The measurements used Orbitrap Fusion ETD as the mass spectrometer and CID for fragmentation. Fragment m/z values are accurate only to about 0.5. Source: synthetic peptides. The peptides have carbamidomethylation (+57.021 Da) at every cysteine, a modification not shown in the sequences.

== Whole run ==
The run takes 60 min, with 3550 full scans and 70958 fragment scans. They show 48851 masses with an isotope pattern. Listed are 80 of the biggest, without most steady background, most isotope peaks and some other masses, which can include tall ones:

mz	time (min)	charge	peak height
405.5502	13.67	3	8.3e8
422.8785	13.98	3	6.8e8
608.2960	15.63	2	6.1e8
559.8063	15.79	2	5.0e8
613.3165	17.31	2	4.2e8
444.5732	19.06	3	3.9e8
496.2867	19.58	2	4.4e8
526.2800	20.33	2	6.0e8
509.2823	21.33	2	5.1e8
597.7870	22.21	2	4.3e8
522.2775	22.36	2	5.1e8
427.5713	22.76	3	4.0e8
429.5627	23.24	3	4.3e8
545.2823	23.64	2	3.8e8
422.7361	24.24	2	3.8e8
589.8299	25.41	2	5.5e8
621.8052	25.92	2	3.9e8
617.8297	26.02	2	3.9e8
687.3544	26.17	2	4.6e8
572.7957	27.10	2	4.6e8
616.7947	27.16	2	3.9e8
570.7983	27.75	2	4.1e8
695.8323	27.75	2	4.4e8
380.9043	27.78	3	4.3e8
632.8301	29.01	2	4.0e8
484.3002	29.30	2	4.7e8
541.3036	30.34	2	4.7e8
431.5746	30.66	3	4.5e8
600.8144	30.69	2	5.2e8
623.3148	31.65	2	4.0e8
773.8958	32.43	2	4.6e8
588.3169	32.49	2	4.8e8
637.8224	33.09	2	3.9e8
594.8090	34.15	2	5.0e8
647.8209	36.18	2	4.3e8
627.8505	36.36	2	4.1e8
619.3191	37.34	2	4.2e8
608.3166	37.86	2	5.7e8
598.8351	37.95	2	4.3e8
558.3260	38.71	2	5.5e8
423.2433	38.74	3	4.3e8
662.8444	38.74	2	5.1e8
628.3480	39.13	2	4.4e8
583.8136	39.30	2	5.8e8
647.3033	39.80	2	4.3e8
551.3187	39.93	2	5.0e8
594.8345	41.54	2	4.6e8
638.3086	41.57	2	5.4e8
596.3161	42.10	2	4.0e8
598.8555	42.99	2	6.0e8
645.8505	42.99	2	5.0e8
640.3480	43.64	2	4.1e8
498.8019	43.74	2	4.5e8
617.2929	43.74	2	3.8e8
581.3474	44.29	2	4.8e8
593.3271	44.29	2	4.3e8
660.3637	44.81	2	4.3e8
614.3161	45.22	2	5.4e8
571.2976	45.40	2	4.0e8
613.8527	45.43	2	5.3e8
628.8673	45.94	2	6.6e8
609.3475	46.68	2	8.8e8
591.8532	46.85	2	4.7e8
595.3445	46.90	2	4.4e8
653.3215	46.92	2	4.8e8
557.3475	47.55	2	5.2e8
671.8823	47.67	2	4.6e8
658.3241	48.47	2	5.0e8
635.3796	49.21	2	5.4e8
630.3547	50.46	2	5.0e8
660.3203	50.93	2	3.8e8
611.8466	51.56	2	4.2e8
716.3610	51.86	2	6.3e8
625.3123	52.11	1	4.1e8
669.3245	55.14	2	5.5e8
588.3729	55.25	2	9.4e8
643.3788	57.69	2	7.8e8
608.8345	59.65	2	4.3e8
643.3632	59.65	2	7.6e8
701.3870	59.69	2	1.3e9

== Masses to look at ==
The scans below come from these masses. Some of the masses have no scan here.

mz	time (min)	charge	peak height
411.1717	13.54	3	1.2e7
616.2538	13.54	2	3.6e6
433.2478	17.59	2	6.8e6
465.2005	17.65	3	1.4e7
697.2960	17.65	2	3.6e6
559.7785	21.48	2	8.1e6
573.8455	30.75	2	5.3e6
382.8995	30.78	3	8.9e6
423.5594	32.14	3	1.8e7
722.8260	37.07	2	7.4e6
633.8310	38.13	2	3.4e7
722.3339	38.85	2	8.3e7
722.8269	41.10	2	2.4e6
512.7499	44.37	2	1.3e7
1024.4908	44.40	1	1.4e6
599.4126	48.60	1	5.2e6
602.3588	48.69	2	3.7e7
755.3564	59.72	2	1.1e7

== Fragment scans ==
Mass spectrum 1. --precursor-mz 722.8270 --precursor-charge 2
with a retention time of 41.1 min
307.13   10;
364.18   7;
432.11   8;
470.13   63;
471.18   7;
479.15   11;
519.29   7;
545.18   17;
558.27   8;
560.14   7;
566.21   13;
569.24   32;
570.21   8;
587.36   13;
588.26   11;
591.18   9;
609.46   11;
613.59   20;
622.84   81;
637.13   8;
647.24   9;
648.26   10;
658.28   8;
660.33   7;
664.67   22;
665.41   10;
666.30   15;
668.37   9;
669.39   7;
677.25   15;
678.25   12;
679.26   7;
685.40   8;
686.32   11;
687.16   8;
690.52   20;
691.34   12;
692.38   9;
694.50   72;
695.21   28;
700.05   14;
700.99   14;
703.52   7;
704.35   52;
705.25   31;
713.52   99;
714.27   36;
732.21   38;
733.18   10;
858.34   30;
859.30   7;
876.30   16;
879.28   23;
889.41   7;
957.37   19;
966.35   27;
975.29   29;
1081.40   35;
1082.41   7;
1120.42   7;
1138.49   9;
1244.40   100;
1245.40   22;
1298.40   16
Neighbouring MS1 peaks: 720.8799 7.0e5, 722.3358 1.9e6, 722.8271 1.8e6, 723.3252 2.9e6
Sequence: SIYN[Deamidated]SFYVYCK - 99%
Fragment matches:
  1244.40 y9
  713.52 parent-H2O++
  622.84 y9++
  470.13 y3
  732.21 y5
  1081.40 y8
  569.24 y4
  858.34 b7-H2O
  975.29 b8
  695.21 b6-H2O
  966.35 y7
  879.28 y6
  1245.40 y9 isotope
  957.37 b8-H2O
  1298.40 b10
  876.30 b7
  566.21 b5
  479.15 b4
  307.13 y2
  733.18 y5 isotope
  1138.49 b9
  570.21 y4 isotope
  471.18 y3 isotope
  1082.41 y8 isotope
  364.18 b3
  1120.42 b9-H2O

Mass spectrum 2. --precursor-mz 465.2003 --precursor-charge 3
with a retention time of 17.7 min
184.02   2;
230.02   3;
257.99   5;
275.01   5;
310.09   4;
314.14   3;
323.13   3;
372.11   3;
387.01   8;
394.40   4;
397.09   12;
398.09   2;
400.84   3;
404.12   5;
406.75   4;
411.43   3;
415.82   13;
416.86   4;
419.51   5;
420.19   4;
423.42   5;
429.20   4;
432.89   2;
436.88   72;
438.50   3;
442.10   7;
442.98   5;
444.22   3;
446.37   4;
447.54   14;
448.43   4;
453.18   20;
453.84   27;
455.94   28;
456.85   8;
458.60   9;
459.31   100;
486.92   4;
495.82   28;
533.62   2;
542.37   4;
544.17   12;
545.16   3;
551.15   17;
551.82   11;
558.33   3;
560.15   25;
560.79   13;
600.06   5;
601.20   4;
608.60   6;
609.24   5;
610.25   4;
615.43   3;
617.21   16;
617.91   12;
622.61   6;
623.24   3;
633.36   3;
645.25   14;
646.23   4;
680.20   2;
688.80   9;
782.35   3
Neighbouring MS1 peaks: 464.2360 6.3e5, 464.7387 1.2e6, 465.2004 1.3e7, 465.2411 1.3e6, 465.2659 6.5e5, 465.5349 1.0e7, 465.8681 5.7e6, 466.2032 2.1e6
Sequence: CNECGKTFSYK - 99%
Fragment matches:
  459.31 parent-H2O+++
  495.82 y8++
  560.15 y9++
  551.15 y9-H2O++
  617.21 y10++
  645.25 y5
  415.82 y7++
  544.17 y4
  397.09 y3
  275.01 b2
  404.12 b3
  646.23 y5 isotope
  310.09 y2
  545.16 y4 isotope
  398.09 y3 isotope

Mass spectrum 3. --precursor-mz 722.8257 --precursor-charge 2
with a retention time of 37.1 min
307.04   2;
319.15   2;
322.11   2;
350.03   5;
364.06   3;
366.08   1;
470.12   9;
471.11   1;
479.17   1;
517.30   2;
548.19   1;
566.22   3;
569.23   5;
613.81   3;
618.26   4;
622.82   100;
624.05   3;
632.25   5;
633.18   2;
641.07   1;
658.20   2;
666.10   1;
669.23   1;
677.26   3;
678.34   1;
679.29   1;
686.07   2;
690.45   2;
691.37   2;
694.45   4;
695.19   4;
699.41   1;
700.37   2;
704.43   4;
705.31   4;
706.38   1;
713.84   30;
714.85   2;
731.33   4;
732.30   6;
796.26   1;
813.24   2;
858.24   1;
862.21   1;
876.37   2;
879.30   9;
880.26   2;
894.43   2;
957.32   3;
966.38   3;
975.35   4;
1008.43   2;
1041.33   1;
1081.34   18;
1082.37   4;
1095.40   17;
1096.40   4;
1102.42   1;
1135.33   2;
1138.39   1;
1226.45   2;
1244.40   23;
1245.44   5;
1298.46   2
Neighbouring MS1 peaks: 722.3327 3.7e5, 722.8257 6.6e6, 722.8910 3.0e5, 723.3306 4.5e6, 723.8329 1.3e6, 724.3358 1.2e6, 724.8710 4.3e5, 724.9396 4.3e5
The same precursor as scan 1, but 4 min earlier. Recurring here: that scan's y3, y4, y5, y6, y7, y8, y9 and y9++.
Sequence: SIYN[Deamidated]SFYVYCK - 99%
Fragment matches:
  622.82 y9++
  713.84 parent-H2O++
  1244.40 y9
  1081.34 y8
  470.12 y3
  879.30 y6
  732.30 y5
  1245.44 y9 isotope
  569.23 y4
  975.35 b8
  1082.37 y8 isotope
  695.19 b6-H2O
  566.22 b5
  966.38 y7
  957.32 b8-H2O
  364.06 b3
  1298.46 b10
  1226.45 y9-H2O
  880.26 y6 isotope
  307.04 y2
  1138.39 b9
  471.11 y3 isotope

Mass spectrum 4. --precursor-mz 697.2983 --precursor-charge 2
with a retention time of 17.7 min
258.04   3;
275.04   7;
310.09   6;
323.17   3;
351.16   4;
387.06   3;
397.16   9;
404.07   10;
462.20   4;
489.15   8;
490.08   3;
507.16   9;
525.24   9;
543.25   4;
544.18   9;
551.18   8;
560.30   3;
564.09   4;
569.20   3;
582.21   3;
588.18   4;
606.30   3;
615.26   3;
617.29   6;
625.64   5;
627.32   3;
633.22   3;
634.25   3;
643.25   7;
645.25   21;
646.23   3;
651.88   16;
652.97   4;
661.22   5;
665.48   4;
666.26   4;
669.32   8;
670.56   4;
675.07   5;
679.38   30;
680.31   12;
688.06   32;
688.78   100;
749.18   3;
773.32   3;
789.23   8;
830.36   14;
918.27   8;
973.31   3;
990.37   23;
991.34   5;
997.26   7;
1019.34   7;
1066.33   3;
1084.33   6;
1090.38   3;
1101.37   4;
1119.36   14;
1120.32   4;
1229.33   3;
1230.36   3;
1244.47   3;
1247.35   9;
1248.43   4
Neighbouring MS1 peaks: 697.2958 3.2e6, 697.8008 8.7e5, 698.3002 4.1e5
The same neutral mass as scan 2, at another charge and at about the same time. The peaks in common include that scan's b2, b3, y2, y3, y4, y5, y9++ and y10++.
Sequence: CNECGKTFSYK - 99%
Fragment matches:
  688.06 parent-H2O++
  990.37 y8
  645.25 y5
  830.36 y7
  1119.36 y9
  404.07 b3
  397.16 y3
  544.18 y4
  1247.35 b10
  997.26 b8
  275.04 b2
  617.29 y10++
  310.09 y2
  1084.33 b9
  991.34 y8 isotope
  1248.43 b10 isotope
  1120.32 y9 isotope
  1101.37 y9-H2O
  564.09 b4
  560.30 y9++
  1230.36 b10-NH3
  1229.33 b10-H2O
  749.18 b6
  258.04 b2-NH3
  387.06 b3-NH3
  773.32 y6
  323.17 y5++
  646.23 y5 isotope
  627.32 y5-H2O
  973.31 y8-NH3
  1066.33 b9-H2O

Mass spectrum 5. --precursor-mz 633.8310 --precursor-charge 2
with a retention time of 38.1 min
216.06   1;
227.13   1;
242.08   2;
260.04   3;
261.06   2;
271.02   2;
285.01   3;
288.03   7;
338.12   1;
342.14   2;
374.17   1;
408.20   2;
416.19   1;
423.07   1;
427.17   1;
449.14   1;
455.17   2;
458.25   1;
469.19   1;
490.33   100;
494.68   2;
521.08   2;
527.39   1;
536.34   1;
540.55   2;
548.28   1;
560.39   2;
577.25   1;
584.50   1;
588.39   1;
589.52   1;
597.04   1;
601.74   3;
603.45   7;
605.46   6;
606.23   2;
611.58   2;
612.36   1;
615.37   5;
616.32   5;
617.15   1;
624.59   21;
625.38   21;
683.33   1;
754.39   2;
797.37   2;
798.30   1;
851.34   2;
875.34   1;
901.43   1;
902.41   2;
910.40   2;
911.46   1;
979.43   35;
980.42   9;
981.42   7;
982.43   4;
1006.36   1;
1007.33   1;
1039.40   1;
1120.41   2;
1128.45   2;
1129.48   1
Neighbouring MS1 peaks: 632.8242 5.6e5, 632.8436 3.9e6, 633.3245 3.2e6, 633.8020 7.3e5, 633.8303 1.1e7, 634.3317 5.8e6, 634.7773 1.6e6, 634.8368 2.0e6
Sequence: WTPQAM[Oxidation]LYLK - 99%
Fragment matches:
  490.33 y8++
  979.43 y8
  624.59 parent-H2O++
  980.42 y8 isotope
  288.03 b2
  754.39 y6
  271.02 b2-NH3

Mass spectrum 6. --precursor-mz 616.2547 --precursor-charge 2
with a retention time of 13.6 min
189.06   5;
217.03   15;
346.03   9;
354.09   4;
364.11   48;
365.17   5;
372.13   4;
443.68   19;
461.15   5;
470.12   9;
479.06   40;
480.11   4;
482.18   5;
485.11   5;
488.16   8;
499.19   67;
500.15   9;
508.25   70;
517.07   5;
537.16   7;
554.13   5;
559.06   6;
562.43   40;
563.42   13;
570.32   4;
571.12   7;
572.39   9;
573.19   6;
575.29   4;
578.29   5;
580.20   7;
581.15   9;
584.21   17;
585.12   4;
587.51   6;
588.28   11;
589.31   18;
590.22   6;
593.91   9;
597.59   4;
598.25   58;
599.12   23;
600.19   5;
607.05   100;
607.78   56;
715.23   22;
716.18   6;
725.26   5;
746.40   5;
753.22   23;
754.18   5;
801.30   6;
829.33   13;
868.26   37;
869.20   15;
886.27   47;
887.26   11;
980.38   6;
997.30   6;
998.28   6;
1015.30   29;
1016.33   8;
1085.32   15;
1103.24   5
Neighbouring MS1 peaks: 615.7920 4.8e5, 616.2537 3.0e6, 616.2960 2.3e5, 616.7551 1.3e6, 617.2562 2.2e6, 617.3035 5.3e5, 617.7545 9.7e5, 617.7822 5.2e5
Sequence: SEEGNVHDGCK - 99%
Fragment matches:
  607.05 parent-H2O++
  508.25 y9++
  499.19 b5-H2O or y9-H2O++
  364.11 y3
  886.27 y8
  479.06 y4
  868.26 b8
  1015.30 y9
  753.22 b7
  715.23 y6
  443.68 y8++
  869.20 b8 isotope
  1085.32 b10
  217.03 b2
  829.33 y7
  887.26 y8 isotope
  346.03 b3
  1016.33 y9 isotope
  997.30 y9-H2O
  716.18 y6 isotope
  189.06 a2
  754.18 b7 isotope
  517.07 b5
  725.26 a7
  365.17 y3 isotope
  461.15 y4-H2O
  480.11 y4 isotope

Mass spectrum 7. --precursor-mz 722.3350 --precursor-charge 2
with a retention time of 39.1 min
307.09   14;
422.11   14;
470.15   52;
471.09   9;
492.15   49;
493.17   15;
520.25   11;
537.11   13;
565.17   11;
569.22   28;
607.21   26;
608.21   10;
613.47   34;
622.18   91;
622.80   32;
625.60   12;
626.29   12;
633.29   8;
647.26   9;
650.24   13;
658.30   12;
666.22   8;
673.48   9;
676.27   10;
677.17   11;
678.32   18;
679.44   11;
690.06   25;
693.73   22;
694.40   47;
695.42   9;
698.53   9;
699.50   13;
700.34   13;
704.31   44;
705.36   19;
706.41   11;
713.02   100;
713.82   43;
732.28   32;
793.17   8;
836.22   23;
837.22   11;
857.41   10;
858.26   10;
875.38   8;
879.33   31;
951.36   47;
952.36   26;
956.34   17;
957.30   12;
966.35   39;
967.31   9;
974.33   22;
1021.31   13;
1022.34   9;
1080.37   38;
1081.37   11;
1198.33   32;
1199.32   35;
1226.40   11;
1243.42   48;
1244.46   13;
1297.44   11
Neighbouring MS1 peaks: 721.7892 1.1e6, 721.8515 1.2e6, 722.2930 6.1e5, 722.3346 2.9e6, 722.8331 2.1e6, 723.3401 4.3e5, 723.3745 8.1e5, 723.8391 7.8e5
Against scan 3, the neutral mass is about 0.98 Da lighter. The peaks in common include scan 3's y2, y3, y4, y5, y6 and y7.
Sequence: SIYNSFYVYCK - 99%
Fragment matches:
  713.02 parent-H2O++
  622.18 y9++
  470.15 y3
  1243.42 y9
  966.35 y7
  1080.37 y8
  732.28 y5
  879.33 y6
  569.22 y4
  974.33 b8
  956.34 b8-H2O
  307.09 y2
  1244.46 y9 isotope
  957.30 b8-H2O isotope
  1081.37 y8 isotope
  565.17 b5
  1226.40 y9-NH3
  1297.44 b10
  858.26 b7-NH3
  857.41 b7-H2O
  471.09 y3 isotope
  967.31 y7 isotope
  875.38 b7

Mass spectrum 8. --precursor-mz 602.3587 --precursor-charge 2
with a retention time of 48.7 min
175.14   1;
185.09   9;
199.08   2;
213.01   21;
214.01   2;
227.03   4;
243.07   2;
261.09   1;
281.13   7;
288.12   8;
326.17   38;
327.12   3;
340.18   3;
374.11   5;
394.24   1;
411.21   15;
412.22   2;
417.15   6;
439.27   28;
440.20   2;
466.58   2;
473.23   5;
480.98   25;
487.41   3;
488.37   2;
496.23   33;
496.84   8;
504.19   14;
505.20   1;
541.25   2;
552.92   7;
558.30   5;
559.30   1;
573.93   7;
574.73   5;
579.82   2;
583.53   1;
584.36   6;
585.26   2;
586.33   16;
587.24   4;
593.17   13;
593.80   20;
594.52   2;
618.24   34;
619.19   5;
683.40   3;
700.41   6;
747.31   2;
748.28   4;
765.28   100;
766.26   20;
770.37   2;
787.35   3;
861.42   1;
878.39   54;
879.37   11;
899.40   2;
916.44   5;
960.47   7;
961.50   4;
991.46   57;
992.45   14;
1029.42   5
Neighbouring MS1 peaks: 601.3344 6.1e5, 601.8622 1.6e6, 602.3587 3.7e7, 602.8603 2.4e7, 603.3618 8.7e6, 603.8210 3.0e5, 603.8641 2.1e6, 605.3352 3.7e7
Sequence: VLLLFNSELR - 99%
Fragment matches:
  765.28 y6
  991.46 y8
  878.39 y7
  326.17 b3
  618.24 y5
  496.23 y8++
  439.27 b4
  213.01 b2
  766.26 y6 isotope
  586.33 b5
  411.21 a4
  992.45 y8 isotope
  504.19 y4
  593.17 parent-H2O++
  879.37 y7 isotope
  185.09 a2
  288.12 y2
  552.92 y9++
  700.41 b6
  417.15 y3
  619.19 y5 isotope
  916.44 b8
  1029.42 b9
  558.30 a5
  748.28 y6-NH3
  587.24 b5 isotope
  683.40 b6-NH3
  787.35 b7
  899.40 b8-NH3
  440.20 b4 isotope
  747.31 y6-H2O
  505.20 y4 isotope

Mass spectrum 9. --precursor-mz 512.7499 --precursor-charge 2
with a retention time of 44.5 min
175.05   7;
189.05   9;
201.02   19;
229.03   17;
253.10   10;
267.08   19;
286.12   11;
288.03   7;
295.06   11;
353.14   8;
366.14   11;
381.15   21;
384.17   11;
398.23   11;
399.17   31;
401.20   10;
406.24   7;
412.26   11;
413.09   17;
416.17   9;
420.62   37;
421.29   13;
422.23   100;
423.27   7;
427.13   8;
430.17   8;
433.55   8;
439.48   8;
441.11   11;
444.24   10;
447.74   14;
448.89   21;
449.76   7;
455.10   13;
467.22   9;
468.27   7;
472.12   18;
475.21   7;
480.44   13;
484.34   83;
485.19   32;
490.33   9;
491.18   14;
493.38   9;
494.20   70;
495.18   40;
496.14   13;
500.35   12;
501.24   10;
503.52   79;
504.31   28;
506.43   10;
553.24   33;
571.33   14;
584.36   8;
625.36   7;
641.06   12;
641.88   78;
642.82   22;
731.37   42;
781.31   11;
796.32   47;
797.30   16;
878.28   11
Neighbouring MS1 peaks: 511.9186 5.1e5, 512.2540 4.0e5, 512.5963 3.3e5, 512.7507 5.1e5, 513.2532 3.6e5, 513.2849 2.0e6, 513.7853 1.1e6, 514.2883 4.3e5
Sequence: DLGWFVCK - 98%
Fragment matches:
  503.52 parent-H2O++
  796.32 y6
  553.24 y4
  399.17 y6++
  201.02 a2
  472.12 b4
  229.03 b2
  797.30 y6 isotope
  286.12 b3
  878.28 b7
  406.24 y3

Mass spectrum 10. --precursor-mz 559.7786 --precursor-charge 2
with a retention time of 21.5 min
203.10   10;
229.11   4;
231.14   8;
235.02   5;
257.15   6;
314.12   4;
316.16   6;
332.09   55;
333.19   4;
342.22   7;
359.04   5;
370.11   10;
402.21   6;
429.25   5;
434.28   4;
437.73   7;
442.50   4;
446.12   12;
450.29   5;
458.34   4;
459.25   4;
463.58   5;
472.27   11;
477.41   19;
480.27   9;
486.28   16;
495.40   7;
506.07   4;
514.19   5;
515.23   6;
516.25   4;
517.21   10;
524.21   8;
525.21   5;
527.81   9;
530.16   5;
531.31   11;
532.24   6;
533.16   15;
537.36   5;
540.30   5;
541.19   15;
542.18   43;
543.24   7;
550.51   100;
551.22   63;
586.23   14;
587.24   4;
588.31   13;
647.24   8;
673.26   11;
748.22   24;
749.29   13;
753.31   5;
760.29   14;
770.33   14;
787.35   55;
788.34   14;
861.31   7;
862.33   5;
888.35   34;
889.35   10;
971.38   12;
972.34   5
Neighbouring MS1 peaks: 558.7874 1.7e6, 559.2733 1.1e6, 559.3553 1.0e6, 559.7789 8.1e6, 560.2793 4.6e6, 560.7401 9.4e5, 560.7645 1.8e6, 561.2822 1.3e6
Sequence: MVKLNSNPSE - 99%
Fragment matches:
  550.51 parent-H2O++
  332.09 y3
  787.35 b7
  888.35 y8
  486.28 b9++
  533.16 y5
  760.29 y7
  586.23 b5
  770.33 b7-NH3
  788.34 b7 isotope
  446.12 y4
  971.38 b9
  472.27 b4
  673.26 b6
  203.10 a2
  889.35 y8 isotope
  231.14 b2
  647.24 y6
  342.22 b3-NH3
  515.23 y5-H2O
  972.34 b9 isotope
  359.04 b3
  235.02 y2
  587.24 b5 isotope
  314.12 y3-H2O

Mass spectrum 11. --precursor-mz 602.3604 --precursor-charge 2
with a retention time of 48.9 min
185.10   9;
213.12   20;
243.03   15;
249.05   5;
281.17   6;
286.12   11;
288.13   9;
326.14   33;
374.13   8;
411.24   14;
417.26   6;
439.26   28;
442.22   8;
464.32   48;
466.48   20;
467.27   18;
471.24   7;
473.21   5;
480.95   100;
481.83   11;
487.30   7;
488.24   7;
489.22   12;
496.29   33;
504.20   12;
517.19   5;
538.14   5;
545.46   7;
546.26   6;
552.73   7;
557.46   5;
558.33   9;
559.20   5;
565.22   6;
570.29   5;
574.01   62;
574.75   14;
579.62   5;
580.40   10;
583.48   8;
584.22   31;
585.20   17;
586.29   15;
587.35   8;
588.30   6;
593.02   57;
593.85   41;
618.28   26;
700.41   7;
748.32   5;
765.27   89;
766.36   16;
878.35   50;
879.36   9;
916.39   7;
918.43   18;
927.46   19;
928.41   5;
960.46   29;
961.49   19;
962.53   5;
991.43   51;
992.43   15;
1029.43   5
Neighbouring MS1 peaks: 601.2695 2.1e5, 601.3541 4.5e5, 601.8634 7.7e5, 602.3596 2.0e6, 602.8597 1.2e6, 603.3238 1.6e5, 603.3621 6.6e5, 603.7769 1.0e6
Same precursor as scan 8 and at about the same time. Recurring here: that scan's y3, y4, y5, y6, y7, y8, y8++ and y9++.
Sequence: VLLLFNSELR - 99%
Fragment matches:
  765.27 y6
  593.02 parent-H2O++
  991.43 y8
  878.35 y7
  496.29 y8++
  326.14 b3
  439.26 b4
  618.28 y5
  213.12 b2
  766.36 y6 isotope
  992.43 y8 isotope
  411.24 a4
  504.20 y4
  879.36 y7 isotope
  288.13 y2
  185.10 a2
  558.33 a5
  374.13 y6-H2O++
  916.39 b8
  552.73 y9++
  700.41 b6
  417.26 y3
  748.32 y6-NH3
  1029.43 b9

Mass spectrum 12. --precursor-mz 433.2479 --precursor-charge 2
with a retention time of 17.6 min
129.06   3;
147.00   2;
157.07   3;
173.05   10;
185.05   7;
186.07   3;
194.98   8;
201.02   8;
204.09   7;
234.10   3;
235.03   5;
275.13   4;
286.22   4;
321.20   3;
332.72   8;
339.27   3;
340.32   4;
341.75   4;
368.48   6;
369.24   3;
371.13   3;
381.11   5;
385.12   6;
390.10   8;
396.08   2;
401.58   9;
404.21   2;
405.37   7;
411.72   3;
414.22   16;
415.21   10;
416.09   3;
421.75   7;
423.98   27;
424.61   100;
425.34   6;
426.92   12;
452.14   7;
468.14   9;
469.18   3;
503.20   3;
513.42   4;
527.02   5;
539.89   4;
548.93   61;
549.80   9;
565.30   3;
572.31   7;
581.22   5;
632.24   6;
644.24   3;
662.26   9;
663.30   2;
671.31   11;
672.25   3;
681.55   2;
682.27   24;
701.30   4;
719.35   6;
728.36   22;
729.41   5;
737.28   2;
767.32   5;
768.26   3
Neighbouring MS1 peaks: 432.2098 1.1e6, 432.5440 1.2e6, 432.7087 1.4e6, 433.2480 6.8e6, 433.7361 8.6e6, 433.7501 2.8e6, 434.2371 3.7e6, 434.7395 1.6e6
Sequence: HGGSIPLGK - 99%
Fragment matches:
  423.98 parent-H2O++
  728.36 y8
  414.22 y4
  671.31 y7
  662.26 b7
  194.98 b2
  452.14 b5
  204.09 y2
  719.35 b8
  729.41 y8 isotope
  701.30 b8-H2O
  672.25 y7 isotope
  644.24 b7-H2O
  234.10 b3-H2O
  129.06 y1-H2O
  147.00 y1
  663.30 b7 isotope

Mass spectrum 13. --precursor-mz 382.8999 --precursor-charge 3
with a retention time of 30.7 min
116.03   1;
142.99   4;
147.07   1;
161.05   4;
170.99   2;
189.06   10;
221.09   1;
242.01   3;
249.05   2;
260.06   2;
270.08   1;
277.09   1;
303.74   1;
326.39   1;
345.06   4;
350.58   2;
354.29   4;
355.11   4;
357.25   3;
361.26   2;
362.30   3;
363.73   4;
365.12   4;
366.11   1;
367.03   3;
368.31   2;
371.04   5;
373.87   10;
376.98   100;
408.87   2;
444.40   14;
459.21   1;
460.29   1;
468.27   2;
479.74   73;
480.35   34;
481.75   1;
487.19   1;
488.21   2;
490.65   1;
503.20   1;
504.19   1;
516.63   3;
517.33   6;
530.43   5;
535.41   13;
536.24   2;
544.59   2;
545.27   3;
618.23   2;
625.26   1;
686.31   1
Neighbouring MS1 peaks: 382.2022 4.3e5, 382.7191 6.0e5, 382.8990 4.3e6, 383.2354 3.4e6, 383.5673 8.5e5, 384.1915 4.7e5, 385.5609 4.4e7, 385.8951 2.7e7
Sequence: STAASRLVTLK - 99%
Fragment matches:
  376.98 parent-H2O+++
  479.74 y9++
  444.40 y8++ or b9++
  189.06 b2
  530.43 y10++
  161.05 a2
  408.87 y7++

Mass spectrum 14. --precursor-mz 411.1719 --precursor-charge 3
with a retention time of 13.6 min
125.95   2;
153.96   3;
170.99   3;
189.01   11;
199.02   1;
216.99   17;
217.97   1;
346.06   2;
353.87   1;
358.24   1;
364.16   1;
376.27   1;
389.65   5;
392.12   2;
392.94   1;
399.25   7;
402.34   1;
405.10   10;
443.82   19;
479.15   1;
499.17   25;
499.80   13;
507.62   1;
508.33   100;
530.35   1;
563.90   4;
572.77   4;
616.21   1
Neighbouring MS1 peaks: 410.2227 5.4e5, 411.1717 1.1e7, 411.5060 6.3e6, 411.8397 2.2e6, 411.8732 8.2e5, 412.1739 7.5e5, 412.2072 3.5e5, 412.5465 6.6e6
Same neutral mass as scan 6, at another charge and at about the same time. The peaks in common include scan 6's b2, y8++ and y9++.
Sequence: SEEGNVHDGCK - 99%
Fragment matches:
  508.33 y9++
  499.17 b5-H2O or y9-H2O++
  443.82 y8++
  216.99 b2
  189.01 a2
  405.10 parent-H2O+++
  572.77 y10++
  563.90 y10-H2O++
  153.96 y2++

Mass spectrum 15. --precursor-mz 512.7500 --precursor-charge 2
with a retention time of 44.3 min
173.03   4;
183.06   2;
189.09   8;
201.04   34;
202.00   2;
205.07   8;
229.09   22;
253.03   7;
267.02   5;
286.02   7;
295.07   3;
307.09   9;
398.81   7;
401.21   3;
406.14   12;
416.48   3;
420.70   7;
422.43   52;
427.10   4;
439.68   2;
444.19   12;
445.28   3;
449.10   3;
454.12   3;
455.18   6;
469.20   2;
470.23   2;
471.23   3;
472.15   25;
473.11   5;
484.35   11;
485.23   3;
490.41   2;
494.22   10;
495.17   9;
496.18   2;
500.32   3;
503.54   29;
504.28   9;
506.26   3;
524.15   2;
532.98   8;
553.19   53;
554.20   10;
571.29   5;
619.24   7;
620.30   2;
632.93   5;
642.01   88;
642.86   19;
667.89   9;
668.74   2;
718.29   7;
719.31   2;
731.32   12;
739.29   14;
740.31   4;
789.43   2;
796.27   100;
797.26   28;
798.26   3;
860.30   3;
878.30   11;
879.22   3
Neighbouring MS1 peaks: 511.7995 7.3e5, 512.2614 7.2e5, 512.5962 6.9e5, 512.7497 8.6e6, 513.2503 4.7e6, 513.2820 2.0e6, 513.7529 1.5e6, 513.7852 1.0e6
The same precursor as scan 9 and at about the same time. Shared peaks include scan 9's b2, b3, b4, b7, y3, y4 and y6.
Sequence: DLGWFVCK - 99%
Fragment matches:
  796.27 y6
  553.19 y4
  201.04 a2
  503.54 parent-H2O++
  797.26 y6 isotope
  472.15 b4
  229.09 b2
  739.29 y5
  444.19 a4
  406.14 y3
  878.30 b7
  554.20 y4 isotope
  307.09 y2
  286.02 b3
  619.24 b5
  718.29 b6
  473.11 b4 isotope
  740.31 y5 isotope
  879.22 b7 isotope
  860.30 b7-H2O
  454.12 b4-H2O
  719.31 b6 isotope
  620.30 b5 isotope

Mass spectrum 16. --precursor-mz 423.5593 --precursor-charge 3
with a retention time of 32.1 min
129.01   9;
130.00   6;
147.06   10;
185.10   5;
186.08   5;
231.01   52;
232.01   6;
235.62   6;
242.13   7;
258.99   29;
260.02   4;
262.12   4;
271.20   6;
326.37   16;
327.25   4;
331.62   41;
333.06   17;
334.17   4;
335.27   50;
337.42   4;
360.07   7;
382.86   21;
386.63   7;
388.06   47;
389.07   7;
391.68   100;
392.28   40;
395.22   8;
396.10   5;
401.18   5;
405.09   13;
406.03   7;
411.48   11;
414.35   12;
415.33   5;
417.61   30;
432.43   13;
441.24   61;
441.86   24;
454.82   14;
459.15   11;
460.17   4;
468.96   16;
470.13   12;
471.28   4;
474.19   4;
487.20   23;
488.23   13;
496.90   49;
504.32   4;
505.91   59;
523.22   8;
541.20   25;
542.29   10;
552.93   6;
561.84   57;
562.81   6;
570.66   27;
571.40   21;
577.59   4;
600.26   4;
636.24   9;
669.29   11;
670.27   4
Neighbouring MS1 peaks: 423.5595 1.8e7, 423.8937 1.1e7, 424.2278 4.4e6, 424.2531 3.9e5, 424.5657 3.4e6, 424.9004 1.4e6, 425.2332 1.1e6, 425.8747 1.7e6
Sequence: no peptide assigned

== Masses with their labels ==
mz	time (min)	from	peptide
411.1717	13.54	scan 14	SEEGNVHDGCK
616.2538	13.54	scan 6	SEEGNVHDGCK
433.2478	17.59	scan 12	HGGSIPLGK
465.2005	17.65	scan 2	CNECGKTFSYK
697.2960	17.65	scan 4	CNECGKTFSYK
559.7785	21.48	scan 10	MVKLNSNPSE
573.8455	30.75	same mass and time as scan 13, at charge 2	STAASRLVTLK
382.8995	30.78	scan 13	STAASRLVTLK
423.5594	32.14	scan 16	unlabelled
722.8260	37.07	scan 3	SIYN[Deamidated]SFYVYCK
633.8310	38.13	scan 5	WTPQAM[Oxidation]LYLK
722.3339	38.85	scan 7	SIYNSFYVYCK
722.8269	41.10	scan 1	SIYN[Deamidated]SFYVYCK
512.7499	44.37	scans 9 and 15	DLGWFVCK
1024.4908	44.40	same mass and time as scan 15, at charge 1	DLGWFVCK
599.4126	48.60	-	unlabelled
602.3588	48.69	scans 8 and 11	VLLLFNSELR
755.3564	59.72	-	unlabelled